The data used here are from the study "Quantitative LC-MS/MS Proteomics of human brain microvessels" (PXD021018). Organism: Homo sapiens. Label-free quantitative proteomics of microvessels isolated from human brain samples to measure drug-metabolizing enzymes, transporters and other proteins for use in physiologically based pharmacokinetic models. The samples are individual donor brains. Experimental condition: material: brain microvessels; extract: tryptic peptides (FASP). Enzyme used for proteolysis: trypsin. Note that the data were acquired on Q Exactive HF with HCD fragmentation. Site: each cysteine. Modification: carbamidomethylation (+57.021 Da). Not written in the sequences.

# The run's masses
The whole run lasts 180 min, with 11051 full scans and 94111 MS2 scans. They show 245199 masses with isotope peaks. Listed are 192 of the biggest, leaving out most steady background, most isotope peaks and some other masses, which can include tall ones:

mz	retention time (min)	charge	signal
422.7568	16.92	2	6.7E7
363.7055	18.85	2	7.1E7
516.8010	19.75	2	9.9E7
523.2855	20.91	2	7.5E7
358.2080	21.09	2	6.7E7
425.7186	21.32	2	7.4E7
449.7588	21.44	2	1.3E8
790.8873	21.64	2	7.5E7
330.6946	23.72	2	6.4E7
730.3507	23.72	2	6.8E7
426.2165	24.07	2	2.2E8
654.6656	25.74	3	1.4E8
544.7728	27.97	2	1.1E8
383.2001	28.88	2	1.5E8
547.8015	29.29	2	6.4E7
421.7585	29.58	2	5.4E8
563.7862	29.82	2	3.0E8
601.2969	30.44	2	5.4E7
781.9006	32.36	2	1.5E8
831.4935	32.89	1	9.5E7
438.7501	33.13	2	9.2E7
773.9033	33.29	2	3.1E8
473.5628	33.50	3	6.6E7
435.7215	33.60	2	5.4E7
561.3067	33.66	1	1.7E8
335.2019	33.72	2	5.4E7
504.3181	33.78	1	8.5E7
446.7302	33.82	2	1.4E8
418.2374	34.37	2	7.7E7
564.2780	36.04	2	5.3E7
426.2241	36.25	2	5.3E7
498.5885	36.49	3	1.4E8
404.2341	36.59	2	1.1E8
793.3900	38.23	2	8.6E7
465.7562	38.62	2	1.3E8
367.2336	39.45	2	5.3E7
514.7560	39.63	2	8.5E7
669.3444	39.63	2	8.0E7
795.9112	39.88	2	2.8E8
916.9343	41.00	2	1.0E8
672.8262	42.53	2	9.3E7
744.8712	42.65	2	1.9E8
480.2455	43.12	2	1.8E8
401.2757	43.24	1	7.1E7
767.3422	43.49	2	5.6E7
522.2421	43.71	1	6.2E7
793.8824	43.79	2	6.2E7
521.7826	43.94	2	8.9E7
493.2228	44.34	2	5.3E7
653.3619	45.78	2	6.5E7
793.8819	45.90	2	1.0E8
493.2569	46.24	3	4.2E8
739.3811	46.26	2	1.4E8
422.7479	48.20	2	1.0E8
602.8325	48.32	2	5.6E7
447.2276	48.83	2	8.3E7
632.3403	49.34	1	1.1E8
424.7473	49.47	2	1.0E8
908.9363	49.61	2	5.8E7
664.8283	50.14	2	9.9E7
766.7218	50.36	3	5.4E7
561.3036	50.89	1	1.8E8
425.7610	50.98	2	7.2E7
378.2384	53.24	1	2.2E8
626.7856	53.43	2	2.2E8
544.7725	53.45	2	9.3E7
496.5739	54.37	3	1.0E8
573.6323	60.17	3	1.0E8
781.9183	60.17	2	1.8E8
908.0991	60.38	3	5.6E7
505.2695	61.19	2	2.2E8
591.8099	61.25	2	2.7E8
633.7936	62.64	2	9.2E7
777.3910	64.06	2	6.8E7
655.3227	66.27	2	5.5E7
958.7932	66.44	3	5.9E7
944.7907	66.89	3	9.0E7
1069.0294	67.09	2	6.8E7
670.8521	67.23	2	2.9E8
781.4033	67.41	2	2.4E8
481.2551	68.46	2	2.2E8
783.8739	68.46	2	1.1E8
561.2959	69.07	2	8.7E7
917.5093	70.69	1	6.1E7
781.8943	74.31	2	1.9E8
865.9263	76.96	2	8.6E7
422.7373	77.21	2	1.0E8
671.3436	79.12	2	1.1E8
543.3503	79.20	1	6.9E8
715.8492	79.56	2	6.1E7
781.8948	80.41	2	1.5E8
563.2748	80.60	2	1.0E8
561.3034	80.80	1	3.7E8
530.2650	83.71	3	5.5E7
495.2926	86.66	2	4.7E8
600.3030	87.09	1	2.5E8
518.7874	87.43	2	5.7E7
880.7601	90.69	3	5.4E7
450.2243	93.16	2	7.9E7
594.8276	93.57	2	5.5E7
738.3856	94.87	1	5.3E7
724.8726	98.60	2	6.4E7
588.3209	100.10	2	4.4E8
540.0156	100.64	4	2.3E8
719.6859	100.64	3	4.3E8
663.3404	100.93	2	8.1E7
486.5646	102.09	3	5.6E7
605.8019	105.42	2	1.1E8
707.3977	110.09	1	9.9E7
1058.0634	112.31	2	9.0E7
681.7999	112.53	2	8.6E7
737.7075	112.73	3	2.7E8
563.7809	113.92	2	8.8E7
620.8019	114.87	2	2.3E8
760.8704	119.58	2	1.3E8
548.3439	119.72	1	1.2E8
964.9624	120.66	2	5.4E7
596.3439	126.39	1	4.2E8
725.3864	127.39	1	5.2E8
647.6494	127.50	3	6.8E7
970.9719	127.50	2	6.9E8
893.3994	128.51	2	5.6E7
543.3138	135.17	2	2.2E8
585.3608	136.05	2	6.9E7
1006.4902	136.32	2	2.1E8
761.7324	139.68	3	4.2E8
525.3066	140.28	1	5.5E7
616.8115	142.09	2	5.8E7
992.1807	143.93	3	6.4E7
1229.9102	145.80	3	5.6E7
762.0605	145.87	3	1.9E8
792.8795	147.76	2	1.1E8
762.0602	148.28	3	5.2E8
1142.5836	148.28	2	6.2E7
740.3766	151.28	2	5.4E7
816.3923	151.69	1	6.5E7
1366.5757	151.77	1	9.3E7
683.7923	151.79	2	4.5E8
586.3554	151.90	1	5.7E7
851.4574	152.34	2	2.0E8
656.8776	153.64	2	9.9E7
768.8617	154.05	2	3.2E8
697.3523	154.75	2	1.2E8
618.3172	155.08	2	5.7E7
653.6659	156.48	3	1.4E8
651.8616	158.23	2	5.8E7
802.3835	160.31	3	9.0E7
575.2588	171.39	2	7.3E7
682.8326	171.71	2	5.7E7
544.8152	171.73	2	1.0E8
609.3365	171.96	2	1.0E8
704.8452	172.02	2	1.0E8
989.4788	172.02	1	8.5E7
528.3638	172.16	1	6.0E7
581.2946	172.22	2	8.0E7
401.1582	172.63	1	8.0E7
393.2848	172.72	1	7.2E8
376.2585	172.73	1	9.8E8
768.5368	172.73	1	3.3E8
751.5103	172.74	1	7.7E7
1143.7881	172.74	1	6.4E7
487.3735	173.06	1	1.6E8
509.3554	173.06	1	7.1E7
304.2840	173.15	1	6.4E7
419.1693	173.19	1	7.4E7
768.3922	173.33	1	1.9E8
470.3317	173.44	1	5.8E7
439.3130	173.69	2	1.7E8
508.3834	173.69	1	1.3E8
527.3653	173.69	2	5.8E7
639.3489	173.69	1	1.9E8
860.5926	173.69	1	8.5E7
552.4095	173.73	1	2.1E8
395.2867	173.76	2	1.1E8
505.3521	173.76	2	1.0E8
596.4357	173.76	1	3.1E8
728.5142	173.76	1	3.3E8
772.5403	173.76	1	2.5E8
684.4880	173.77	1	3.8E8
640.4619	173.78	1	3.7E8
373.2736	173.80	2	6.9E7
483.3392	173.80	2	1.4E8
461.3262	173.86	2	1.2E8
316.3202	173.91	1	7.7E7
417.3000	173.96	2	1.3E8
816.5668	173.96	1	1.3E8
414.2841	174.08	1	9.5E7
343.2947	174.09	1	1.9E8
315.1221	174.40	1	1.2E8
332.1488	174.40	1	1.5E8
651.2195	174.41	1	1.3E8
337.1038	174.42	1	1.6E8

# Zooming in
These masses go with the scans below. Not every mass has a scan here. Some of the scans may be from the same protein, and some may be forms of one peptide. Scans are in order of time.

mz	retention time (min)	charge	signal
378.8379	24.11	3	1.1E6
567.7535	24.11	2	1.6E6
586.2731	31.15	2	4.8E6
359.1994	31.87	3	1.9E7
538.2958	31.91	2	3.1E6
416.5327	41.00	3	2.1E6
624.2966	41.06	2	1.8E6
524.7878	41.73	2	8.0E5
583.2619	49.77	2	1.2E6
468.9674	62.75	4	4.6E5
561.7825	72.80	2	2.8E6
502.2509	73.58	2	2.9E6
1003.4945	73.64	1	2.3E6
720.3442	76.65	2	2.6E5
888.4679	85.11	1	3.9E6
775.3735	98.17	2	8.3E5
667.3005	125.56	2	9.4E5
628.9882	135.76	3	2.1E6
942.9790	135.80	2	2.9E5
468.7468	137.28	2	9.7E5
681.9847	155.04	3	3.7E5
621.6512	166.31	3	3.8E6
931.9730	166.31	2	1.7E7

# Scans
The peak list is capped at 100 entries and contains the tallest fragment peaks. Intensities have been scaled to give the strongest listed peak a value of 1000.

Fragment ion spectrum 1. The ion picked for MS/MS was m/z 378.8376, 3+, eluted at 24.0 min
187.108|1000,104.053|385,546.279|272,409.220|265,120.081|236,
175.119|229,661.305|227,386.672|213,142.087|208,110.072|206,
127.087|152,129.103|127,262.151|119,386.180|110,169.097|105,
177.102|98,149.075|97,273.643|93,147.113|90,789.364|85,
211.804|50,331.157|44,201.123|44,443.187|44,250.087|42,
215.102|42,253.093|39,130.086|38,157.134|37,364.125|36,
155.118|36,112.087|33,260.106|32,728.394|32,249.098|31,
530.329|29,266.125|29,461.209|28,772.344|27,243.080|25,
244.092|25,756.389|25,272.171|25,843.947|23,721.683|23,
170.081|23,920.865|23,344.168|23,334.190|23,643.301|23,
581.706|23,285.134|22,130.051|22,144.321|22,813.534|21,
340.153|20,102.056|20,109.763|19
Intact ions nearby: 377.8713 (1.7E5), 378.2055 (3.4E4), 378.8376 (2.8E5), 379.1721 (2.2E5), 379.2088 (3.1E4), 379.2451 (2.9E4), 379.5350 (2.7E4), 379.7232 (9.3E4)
Best match: DVMQDHFSR
Match probability: 99%
Other contenders: none found
Fragment ions:
104.053: M immonium
110.072: H immonium
112.087: R-NH3 immonium
120.081: F immonium
175.119: y1
187.108: a2
215.102: b2
244.092: internal QD
253.093: internal DH
260.106: internal MQ
262.151: y2
273.643: y4^2
285.134: internal HF
331.157: y5^2
386.180: y6-H2O^2
386.672: y6-NH3^2
409.220: y3
546.279: y4
643.301: y5-H2O
661.305: y5
772.344: y6-NH3
789.364: y6

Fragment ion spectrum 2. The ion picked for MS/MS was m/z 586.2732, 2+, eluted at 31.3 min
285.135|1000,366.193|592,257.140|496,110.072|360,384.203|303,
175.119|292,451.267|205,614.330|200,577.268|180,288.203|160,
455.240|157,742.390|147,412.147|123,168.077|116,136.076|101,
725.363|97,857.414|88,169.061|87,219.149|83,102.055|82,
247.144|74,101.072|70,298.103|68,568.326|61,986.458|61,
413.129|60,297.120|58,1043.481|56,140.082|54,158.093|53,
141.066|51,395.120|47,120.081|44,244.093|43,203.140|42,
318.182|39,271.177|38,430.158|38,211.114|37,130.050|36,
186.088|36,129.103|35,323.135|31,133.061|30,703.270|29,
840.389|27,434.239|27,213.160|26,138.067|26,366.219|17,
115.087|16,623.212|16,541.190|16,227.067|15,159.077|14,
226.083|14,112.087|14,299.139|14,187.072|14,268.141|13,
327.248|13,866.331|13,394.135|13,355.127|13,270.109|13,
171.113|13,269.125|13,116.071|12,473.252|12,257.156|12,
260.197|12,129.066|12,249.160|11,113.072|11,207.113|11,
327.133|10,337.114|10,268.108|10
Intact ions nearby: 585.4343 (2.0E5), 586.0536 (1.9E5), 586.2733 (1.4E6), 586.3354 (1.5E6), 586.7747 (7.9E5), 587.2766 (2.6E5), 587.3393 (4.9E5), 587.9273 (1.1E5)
Best match: QGEDQYYLR
Match probability: 99%
Other contenders: none found
Fragment ions:
101.072: a1
102.055: E immonium
112.087: R-NH3 immonium
136.076: Y immonium
158.093: a2
168.077: b2-H2O
169.061: b2-NH3
175.119: y1
186.088: b2
271.177: y2-NH3
288.203: y2
297.120: b3-H2O
298.103: b3-NH3
412.147: b4-H2O
413.129: b4-NH3
430.158: b4
434.239: y3-NH3
451.267: y3
541.190: b5-NH3
577.268: parent-H2O^2
614.330: y4
703.270: b6-H2O
725.363: y5-NH3
742.390: y5
840.389: y6-NH3
857.414: y6
866.331: b7-H2O
986.458: y7
1043.481: y8

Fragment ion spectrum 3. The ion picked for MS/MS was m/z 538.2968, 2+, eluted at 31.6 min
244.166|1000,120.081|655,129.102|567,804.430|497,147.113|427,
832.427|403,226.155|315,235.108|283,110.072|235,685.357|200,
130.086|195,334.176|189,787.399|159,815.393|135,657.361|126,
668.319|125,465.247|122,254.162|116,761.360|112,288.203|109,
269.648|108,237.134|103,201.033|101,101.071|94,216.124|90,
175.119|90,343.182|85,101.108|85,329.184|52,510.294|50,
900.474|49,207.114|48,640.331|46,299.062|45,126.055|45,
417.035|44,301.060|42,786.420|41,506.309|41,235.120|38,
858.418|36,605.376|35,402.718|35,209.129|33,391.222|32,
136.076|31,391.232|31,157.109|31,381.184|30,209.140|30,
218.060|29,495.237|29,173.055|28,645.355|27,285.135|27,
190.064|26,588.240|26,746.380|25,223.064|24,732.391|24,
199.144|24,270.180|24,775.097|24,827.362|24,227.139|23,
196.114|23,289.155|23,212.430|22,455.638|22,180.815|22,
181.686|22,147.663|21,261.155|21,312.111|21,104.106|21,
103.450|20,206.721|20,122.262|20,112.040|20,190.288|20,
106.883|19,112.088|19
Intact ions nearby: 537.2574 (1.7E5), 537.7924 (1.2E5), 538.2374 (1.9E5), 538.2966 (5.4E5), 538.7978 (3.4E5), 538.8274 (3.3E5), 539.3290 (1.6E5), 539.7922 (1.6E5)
Best match: RPHFFFPK
Match probability: 99%
Other contenders: none found
Fragment ions:
101.108: K immonium
110.072: H immonium
112.088: R-NH3 immonium
120.081: F immonium
129.102: y1-H2O
130.086: y1-NH3
147.113: y1
226.155: y2-H2O
227.139: y2-NH3
235.120: internal PH
237.134: b2-NH3
244.166: y2
254.162: b2
269.648: b4^2
285.135: internal HF
334.176: b5-H2O^2
343.182: b5^2
391.222: b3
391.232: y3
465.247: b7^2
657.361: a5
685.357: b5
804.430: a6
815.393: b6-NH3
832.427: b6

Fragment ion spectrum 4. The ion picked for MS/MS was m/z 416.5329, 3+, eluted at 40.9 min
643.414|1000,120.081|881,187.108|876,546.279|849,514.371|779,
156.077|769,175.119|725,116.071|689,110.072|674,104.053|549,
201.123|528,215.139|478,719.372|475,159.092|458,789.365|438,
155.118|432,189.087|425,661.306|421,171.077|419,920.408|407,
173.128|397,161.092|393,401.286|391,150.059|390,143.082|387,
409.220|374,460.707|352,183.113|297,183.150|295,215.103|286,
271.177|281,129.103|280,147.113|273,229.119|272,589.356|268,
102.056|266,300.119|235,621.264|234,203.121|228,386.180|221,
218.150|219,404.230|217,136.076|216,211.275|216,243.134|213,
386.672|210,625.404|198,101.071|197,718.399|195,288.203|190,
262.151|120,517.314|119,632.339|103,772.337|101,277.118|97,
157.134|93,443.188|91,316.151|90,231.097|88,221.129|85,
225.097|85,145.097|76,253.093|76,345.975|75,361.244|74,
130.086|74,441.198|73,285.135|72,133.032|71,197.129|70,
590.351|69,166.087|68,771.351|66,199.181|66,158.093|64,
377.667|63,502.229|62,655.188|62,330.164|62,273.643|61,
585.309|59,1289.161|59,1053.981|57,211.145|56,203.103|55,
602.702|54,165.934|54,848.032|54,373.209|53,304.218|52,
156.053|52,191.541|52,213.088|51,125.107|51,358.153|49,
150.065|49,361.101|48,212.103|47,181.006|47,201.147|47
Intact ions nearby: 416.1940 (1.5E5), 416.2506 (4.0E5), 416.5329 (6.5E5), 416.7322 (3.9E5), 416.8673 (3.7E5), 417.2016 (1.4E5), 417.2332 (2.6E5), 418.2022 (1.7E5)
Against scan 1, this peptide measures about 113.09 Da heavier. Shared peaks include that scan's y1, y2, y3, y4, y4^2, y5 and y6.
Best match: LDVMQDHFSR
Match probability: 99%
Other contenders: none found
Fragment ions:
101.071: Q immonium
104.053: M immonium
110.072: H immonium
120.081: F immonium
158.093: y1-NH3
175.119: y1
201.123: a2
229.119: b2
262.151: y2
273.643: y4^2
386.180: y6-H2O^2
386.672: y6-NH3^2
409.220: y3
460.707: y7^2
546.279: y4
661.306: y5
771.351: y6-H2O
772.337: y6-NH3
789.365: y6
920.408: y7

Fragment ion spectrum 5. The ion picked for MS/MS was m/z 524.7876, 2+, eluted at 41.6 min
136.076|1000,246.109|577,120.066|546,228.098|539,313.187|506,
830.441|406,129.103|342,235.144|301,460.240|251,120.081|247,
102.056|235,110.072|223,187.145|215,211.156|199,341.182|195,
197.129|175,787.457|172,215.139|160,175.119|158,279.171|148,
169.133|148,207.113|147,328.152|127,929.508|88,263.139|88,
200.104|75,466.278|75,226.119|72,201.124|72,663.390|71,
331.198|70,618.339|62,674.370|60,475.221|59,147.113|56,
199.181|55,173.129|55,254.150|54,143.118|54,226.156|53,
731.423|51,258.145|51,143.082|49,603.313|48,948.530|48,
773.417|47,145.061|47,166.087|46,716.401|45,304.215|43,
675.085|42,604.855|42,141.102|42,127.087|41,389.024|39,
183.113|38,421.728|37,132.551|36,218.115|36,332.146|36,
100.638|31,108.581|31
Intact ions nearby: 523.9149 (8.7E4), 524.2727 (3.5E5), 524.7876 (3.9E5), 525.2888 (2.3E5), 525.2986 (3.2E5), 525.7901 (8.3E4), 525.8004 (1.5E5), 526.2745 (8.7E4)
Best match: KPTEFIGGVT
Match probability: 99%
Other contenders: none found
Fragment ions:
102.056: y1-H2O
120.066: y1
120.081: F immonium
201.124: y2-H2O
226.156: b2
258.145: y3-H2O
328.152: internal PTE
475.221: internal PTEF
603.313: b5
716.401: b6
773.417: b7
830.441: b8
929.508: b9

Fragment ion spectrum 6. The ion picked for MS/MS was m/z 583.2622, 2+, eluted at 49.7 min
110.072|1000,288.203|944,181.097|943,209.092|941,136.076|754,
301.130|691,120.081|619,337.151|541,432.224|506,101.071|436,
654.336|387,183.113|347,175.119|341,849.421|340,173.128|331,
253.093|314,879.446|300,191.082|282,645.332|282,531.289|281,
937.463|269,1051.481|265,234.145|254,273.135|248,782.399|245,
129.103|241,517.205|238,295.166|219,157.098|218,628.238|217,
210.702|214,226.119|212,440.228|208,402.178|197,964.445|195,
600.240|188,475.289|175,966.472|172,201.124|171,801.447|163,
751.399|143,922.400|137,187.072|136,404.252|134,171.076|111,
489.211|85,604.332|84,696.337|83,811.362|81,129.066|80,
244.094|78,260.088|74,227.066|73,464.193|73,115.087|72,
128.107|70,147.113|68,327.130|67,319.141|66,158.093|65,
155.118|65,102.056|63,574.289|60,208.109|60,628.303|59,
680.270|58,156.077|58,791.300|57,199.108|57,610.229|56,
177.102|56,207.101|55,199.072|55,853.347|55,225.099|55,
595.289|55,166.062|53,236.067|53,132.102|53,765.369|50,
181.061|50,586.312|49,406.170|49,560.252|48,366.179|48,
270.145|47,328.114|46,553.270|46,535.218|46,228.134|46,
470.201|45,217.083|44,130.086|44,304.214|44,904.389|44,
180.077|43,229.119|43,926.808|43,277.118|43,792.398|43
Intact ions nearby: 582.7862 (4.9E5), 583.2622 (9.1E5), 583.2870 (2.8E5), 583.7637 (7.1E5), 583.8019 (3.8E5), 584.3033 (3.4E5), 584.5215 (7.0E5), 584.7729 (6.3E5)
Best match: EPQDTYHYL
Match probability: 99%
Other contenders: none found
Fragment ions:
101.071: Q immonium
102.056: a1
110.072: H immonium
132.102: y1
136.076: Y immonium
199.108: a2
209.092: b2-H2O
295.166: y2
337.151: b3-H2O
402.178: internal TYH
432.224: y3
464.193: internal YHY
517.205: internal DTYH
595.289: y4
696.337: y5
811.362: y6
853.347: b7-H2O
922.400: y7-NH3

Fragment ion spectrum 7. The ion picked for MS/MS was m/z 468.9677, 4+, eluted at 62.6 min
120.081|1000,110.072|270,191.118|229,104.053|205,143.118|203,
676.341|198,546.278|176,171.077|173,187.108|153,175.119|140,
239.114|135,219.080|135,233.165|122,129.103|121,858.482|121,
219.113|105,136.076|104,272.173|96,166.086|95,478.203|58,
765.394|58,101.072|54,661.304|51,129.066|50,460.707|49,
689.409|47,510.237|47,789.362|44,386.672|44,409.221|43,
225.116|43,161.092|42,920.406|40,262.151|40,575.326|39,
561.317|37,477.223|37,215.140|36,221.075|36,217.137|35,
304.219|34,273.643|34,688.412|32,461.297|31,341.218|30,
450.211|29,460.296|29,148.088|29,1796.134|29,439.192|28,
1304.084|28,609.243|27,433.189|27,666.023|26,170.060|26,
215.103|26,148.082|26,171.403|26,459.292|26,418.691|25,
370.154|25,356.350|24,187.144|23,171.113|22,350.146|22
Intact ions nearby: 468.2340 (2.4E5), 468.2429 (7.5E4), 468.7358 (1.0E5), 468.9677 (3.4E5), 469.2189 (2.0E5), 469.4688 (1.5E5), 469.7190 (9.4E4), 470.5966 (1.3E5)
Relative to scan 4, this peptide measures about 625.26 Da heavier. The peaks in common include that scan's y2, y3, y4, y4^2, y5, y6, y7 and y7^2.
Best match: QQTHMLDVMQDHFSR
Match probability: 99%
Other contenders: none found
Fragment ions:
101.072: a1
104.053: M immonium
110.072: H immonium
120.081: F immonium
175.119: y1
187.108: internal DV-CO
215.103: internal DV
239.114: b2-H2O
262.151: y2
273.643: y4^2
370.154: internal THM
386.672: y6-NH3^2
409.221: y3
418.691: b7-H2O^2
460.707: y7^2
477.223: b8^2
478.203: b4-NH3
510.237: y8^2
546.278: y4
609.243: b5-NH3
661.304: y5
789.362: y6
920.406: y7

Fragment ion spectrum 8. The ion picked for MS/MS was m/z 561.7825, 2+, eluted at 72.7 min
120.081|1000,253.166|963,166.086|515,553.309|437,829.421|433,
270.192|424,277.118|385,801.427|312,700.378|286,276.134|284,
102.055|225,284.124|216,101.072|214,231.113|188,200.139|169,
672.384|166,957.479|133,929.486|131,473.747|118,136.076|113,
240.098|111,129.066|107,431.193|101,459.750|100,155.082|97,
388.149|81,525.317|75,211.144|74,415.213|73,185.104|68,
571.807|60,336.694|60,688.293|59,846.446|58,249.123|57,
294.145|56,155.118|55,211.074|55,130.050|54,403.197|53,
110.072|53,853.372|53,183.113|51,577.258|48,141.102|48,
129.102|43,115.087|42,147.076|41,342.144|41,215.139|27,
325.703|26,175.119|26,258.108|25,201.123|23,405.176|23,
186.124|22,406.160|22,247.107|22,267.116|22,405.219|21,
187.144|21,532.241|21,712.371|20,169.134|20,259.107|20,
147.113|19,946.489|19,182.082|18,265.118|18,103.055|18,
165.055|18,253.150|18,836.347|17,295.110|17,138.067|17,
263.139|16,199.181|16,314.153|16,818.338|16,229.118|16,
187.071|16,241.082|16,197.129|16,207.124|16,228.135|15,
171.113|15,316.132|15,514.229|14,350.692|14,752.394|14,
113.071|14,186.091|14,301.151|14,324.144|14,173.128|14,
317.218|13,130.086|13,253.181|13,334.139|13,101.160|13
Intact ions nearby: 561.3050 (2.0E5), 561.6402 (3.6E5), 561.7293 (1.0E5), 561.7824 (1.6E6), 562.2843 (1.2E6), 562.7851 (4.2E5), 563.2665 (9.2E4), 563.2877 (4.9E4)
Best match: IRPGEFEQF
Match probability: 95%
Other contenders: none found
Fragment ions:
101.072: Q immonium
102.055: E immonium
120.081: F immonium
155.082: internal PG
166.086: y1
187.071: internal GE
240.098: internal EQ-H2O
253.166: b2-NH3
258.108: internal EQ
270.192: b2
276.134: y2-H2O
277.118: y2-NH3
284.124: internal PGE
294.145: y2
316.132: internal GEF-H2O
334.139: internal GEF
350.692: b6^2
405.176: y3-H2O
406.160: y3-NH3
415.213: b7^2
431.193: internal PGEF
525.317: a5
553.309: b5
672.384: a6
688.293: internal PGEFEQ
700.378: b6
801.427: a7
829.421: b7
836.347: y7-NH3
853.372: y7
929.486: a8
957.479: b8

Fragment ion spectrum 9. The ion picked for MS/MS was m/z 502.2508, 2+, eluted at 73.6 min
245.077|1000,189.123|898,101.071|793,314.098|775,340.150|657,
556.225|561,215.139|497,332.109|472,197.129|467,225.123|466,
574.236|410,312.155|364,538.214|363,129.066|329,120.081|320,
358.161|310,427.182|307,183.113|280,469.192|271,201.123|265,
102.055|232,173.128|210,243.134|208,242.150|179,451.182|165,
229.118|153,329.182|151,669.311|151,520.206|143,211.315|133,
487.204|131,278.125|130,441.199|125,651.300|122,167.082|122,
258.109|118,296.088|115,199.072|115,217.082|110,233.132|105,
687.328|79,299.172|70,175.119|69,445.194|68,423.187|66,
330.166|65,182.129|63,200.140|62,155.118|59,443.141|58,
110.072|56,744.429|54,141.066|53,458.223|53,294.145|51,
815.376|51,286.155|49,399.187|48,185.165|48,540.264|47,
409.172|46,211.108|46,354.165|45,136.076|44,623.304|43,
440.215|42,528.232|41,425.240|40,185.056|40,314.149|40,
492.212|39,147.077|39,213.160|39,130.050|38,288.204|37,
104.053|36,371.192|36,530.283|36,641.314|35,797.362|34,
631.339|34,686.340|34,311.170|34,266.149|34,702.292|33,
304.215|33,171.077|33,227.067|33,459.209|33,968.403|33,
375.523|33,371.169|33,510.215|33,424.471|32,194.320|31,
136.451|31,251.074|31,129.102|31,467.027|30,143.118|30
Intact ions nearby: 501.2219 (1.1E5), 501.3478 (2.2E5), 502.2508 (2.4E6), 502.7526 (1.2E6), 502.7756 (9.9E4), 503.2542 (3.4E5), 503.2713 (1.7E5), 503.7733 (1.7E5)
Best match: ELDESLQVA
Match probability: 99%
Other contenders: none found
Fragment ions:
101.071: Q immonium
102.055: a1
189.123: y2
215.139: a2
225.123: b2-H2O
243.134: b2
299.172: y3-H2O
311.170: internal SLQ-H2O
314.098: internal DES-H2O
329.182: internal SLQ
330.166: a3
332.109: internal DES
340.150: b3-H2O
358.161: b3
445.194: internal LDES
458.223: internal ESLQ
459.209: a4
469.192: b4-H2O
487.204: b4
556.225: b5-H2O
574.236: b5
669.311: b6-H2O
797.362: b7-H2O
815.376: b7

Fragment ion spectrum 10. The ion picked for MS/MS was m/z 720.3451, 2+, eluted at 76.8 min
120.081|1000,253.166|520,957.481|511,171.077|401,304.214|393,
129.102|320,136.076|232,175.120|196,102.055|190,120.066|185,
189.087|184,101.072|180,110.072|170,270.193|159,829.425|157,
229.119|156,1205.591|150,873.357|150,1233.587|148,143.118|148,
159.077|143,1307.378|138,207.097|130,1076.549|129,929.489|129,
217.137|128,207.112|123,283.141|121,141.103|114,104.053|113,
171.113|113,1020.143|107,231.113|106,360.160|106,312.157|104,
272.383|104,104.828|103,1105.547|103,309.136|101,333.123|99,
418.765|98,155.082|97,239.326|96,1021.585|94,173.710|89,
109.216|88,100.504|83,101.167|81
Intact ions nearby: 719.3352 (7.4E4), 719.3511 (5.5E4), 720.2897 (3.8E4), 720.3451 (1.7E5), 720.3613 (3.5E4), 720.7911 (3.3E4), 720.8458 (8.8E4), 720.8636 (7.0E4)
Compared with scan 8, this peptide measures about 317.13 Da heavier. The peaks in common include scan 8's b2, b7 and b8.
Best match: IRPGEFEQFEST
Match probability: 80%
Other contenders: something unlisted (20%)
Fragment ions:
101.072: Q immonium
102.055: y1-H2O
120.066: y1
120.081: F immonium
189.087: y2-H2O
207.097: y2
253.166: b2-NH3
270.193: b2
829.425: b7
929.489: a8
957.481: b8
1205.591: a10
1233.587: b10

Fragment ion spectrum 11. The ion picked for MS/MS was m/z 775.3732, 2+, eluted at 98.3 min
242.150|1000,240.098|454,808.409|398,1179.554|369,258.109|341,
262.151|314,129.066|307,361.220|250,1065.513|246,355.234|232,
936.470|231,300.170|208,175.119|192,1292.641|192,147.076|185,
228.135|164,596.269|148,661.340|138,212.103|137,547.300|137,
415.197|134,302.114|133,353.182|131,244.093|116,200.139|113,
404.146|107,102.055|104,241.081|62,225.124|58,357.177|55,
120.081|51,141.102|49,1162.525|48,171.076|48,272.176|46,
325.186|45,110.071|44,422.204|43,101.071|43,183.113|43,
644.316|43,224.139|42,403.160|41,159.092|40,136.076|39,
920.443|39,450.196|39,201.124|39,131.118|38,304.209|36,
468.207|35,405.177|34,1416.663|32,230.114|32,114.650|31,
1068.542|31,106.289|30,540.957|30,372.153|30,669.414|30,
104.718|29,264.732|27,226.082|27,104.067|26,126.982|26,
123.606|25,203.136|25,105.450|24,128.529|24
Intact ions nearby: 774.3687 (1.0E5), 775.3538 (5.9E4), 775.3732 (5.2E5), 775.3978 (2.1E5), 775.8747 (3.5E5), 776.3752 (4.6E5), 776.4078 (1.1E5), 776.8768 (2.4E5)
Best match: EQLNEQFNWVSR
Match probability: 99%
Other contenders: none found
Fragment ions:
101.071: Q immonium
102.055: a1
120.081: F immonium
159.092: W immonium
175.119: y1
200.139: internal LN-CO
226.082: internal NE-H2O
228.135: internal LN
230.114: a2
240.098: b2-H2O
241.081: b2-NH3
242.150: internal QL
244.093: internal NE
258.109: b2
262.151: y2
353.182: b3-H2O
357.177: internal LNE
361.220: y3
372.153: internal NEQ
405.177: internal EQF
468.207: b4-NH3
547.300: y4
596.269: b5-H2O
644.316: y5-NH3
661.340: y5
808.409: y6
936.470: y7
1065.513: y8
1162.525: y9-NH3
1179.554: y9
1292.641: y10

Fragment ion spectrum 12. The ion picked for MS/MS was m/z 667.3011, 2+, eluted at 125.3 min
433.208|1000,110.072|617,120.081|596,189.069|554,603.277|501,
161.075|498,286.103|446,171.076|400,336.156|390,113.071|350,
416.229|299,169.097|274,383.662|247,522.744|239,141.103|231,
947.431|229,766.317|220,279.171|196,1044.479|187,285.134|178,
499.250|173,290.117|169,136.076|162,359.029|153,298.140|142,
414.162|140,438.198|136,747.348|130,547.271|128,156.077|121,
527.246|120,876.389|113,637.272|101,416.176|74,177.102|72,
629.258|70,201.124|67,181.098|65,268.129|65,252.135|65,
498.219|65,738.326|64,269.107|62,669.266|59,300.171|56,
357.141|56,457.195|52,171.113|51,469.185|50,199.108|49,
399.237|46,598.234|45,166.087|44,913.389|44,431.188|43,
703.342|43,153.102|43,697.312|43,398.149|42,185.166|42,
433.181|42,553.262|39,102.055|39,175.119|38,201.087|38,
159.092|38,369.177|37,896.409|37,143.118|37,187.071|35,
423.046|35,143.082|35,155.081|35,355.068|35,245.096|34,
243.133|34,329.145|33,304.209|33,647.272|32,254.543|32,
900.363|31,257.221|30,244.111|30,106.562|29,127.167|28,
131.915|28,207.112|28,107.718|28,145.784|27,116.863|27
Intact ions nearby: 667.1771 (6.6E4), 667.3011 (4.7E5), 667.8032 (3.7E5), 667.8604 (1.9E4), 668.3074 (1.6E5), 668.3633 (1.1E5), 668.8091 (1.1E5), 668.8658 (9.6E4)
Best match: GMTPAEAEMHFL
Match probability: 99%
Other contenders: none found
Fragment ions:
102.055: E immonium
110.072: H immonium
120.081: F immonium
161.075: a2
189.069: b2
279.171: y2
290.117: b3
298.140: internal PAE
369.177: internal PAEA
398.149: internal EMH
416.176: internal MHF
416.229: y3
469.185: internal AEMH
498.219: internal PAEAE
522.744: y9^2
547.271: y4
629.258: internal PAEAEM
747.348: y6
876.389: y7
900.363: b9-H2O
947.431: y8
1044.479: y9

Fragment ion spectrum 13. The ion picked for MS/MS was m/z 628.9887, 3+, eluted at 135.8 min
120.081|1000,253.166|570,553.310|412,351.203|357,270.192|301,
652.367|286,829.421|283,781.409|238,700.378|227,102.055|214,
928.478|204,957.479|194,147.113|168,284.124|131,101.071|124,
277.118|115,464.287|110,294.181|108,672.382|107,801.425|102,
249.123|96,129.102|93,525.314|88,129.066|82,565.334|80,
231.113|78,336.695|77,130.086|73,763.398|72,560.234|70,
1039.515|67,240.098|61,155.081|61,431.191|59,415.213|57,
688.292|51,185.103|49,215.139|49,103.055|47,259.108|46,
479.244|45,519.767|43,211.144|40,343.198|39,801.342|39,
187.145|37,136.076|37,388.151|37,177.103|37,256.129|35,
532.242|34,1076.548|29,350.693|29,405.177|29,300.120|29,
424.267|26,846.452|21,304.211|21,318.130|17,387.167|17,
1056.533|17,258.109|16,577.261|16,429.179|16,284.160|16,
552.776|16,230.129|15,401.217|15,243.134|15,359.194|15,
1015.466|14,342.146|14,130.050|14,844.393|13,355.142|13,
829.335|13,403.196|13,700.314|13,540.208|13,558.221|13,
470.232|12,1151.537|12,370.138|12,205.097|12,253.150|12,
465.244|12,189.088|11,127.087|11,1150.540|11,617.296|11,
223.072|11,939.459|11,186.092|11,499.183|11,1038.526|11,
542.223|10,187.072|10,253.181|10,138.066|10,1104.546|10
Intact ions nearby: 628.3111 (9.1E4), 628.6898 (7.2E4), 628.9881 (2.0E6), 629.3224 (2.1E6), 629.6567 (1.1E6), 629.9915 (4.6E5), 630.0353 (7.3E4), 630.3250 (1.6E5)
Relative to scan 8, this peptide measures about 762.39 Da heavier. Shared peaks include that scan's b2, b5, b6, b6^2, b7, b7^2 and b8. Moved by the same mass: that scan's y1 to 928.478 (y8 here), y2 to 1056.533 (y9 here).
Best match: IRPGEFEQFESTIGFK
Match probability: 99%
Other contenders: none found
Fragment ions:
101.071: Q immonium
102.055: E immonium
120.081: F immonium
127.087: b2-NH3^2
129.102: y1-H2O
130.086: y1-NH3
147.113: y1
155.081: internal PG
177.103: internal GF-CO
187.072: internal GE
187.145: internal TI-CO
189.088: internal ST
205.097: internal GF
215.139: internal TI
240.098: internal EQ-H2O
249.123: internal EF-CO
253.166: b2-NH3
258.109: internal EQ
259.108: internal EF-H2O
270.192: b2
277.118: internal EF
284.124: internal PGE
294.181: y2
300.120: internal EST-H2O
318.130: internal EST
350.693: b6^2
351.203: y3
359.194: internal STIG
387.167: internal FEQ-H2O
405.177: internal FEQ
415.213: b7^2
424.267: b4
431.191: internal PGEF
464.287: y4
479.244: b8^2
519.767: y9-H2O^2
525.314: a5
552.776: b9^2
553.310: b5
560.234: internal PGEFE
565.334: y5
617.296: b10^2
652.367: y6
672.382: a6
688.292: internal PGEFEQ
700.378: b6
763.398: y7-H2O
781.409: y7
801.425: a7
829.421: b7
928.478: y8
957.479: b8
1038.526: y9-H2O
1039.515: y9-NH3
1056.533: y9
1076.548: a9
1104.546: b9

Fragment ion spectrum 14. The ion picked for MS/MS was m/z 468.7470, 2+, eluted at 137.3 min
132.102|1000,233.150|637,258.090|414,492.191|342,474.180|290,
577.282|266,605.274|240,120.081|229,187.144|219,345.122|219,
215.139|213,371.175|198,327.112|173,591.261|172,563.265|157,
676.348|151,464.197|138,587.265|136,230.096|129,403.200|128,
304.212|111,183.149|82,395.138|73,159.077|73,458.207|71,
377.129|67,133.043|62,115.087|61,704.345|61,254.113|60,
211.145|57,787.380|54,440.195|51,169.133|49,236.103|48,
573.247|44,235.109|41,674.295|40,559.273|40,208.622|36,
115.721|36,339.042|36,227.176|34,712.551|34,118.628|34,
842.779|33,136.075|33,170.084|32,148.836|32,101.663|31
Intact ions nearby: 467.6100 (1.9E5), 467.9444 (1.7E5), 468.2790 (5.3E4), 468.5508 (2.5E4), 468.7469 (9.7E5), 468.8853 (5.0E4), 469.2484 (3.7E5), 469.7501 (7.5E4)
Best match: LPCSFVTL
Match probability: 99%
Other contenders: none found
Fragment ions:
120.081: F immonium
132.102: y1
133.043: C(cam) immonium
183.149: a2
211.145: b2
215.139: y2-H2O
230.096: internal PC-CO
233.150: y2
235.109: internal SF
258.090: internal PC
327.112: internal PCS-H2O
345.122: internal PCS
371.175: b3
377.129: internal CSF-H2O
395.138: internal CSF
440.195: b4-H2O
458.207: b4
492.191: internal PCSF
577.282: a5
587.265: b5-H2O
591.261: internal PCSFV
605.274: b5
676.348: a6
704.345: b6
787.380: b7-H2O

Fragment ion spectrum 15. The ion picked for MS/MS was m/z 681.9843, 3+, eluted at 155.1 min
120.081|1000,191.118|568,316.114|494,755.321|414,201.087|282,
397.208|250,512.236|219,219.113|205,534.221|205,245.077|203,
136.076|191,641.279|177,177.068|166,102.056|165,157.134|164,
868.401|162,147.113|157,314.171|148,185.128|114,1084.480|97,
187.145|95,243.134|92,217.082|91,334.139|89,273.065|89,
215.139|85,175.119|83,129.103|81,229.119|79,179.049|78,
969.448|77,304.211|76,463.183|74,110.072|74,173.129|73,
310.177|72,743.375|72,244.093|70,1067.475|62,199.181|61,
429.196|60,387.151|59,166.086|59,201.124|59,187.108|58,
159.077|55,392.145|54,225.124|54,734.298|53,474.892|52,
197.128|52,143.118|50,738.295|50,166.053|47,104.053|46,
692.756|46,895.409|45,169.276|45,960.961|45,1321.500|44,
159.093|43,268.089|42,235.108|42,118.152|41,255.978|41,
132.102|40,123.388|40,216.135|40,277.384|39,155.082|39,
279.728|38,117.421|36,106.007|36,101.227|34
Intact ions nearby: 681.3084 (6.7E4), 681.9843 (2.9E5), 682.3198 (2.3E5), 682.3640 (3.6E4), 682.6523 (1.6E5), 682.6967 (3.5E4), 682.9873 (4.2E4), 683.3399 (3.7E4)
Best match: AFDEAIAELDTLNEDSYK
Match probability: 99%
Other contenders: none found
Fragment ions:
102.056: E immonium
120.081: F immonium
129.103: y1-H2O
136.076: Y immonium
147.113: y1
157.134: internal AI-CO
185.128: internal AI
187.145: internal TL-CO
191.118: a2
197.128: internal TL-H2O
201.087: internal EA
201.124: internal LD-CO
215.139: internal TL
217.082: internal DT
219.113: b2
225.124: internal EL-H2O
229.119: internal LD
243.134: internal EL
244.093: internal NE
245.077: internal DE
310.177: y2
314.171: internal EAI
316.114: internal DEA
334.139: b3
392.145: internal FDE
397.208: y3
429.196: internal DEAI
463.183: b4
512.236: y4
534.221: b5
641.279: y5
738.295: y6-NH3
755.321: y6
868.401: y7
969.448: y8
1084.480: y9

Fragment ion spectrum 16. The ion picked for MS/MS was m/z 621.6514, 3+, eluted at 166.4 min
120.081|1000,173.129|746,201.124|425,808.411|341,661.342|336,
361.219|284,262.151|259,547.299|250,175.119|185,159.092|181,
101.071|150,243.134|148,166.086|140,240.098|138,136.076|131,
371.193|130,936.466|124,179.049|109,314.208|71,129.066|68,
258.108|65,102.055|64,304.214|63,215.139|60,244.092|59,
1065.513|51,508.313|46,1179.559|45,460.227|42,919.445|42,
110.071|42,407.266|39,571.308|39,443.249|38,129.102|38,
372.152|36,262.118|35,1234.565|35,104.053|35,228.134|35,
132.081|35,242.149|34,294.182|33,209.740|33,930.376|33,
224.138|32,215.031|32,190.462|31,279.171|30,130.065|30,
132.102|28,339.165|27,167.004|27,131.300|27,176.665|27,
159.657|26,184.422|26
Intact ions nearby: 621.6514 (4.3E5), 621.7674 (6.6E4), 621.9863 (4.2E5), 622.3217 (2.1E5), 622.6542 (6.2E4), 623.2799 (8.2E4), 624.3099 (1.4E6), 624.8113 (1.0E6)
Compared with scan 11, the neutral mass is about 313.20 Da heavier. Shared peaks include that scan's y2, y3, y4, y5, y6, y7, y8 and y9. Moved by the same mass: scan 11's b2 to 571.308 (b5 here).
Best match: SLLEQLNEQFNWVSR
Match probability: 99%
Other contenders: none found
Fragment ions:
101.071: Q immonium
102.055: E immonium
120.081: F immonium
159.092: W immonium
173.129: a2
175.119: y1
201.124: b2
215.139: internal LE-CO
228.134: internal LN
240.098: internal EQ-H2O
242.149: internal QL
243.134: internal LE
244.092: internal NE
258.108: internal EQ
262.118: internal FN
262.151: y2
314.208: b3
361.219: y3
371.193: internal LEQ
372.152: internal NEQ
443.249: b4
460.227: y7-NH3^2
547.299: y4
571.308: b5
661.342: y5
808.411: y6
919.445: y7-NH3
936.466: y7
1065.513: y8
1179.559: y9

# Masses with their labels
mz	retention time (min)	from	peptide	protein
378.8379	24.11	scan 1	DVMQDHFSR	CLU
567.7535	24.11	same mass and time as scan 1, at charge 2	DVMQDHFSR	CLU
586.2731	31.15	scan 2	QGEDQYYLR	CLU
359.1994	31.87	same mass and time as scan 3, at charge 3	RPHFFFPK	CLU
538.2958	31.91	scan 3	RPHFFFPK	CLU
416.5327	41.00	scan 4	LDVMQDHFSR	CLU
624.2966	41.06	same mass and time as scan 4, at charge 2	LDVMQDHFSR	CLU
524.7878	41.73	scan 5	KPTEFIGGVT	EPB41L3
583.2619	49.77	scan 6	EPQDTYHYL	CLU
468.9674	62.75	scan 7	QQTHMLDVMQDHFSR	CLU
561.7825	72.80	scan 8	IRPGEFEQF	EPB41L3
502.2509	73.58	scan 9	ELDESLQVA	CLU
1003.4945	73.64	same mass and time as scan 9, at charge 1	ELDESLQVA	CLU
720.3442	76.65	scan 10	IRPGEFEQFEST (uncertain)	EPB41L3, if the peptide is right
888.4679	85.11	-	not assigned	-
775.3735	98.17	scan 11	EQLNEQFNWVSR	CLU
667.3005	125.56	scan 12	GMTPAEAEMHFL	EPB41L3
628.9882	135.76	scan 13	IRPGEFEQFESTIGFK	EPB41L3
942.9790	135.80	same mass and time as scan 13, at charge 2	IRPGEFEQFESTIGFK	EPB41L3
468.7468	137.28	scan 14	LPCSFVTL	EPB41L3
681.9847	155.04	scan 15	AFDEAIAELDTLNEDSYK	YWHAQ
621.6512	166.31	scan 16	SLLEQLNEQFNWVSR	CLU
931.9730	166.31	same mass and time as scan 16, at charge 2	SLLEQLNEQFNWVSR	CLU

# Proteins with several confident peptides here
- Scans 1, 2, 3, 4, 6, 7, 9, 11 and 16: 9 peptides of Clusterin (CLU, P10909). These scans cover residues 168-182, 199-207, 215-222, 326-334, 357-371 and 377-385 of its 449 residues.
- Scans 5, 8, 12, 13 and 14: 5 peptides of Band 4.1-like protein 3 (EPB41L3, Q9Y2J2). These scans cover residues 218-225, 276-287, 351-366 and 807-816 of its 1087 residues. Scan 10 may belong here too.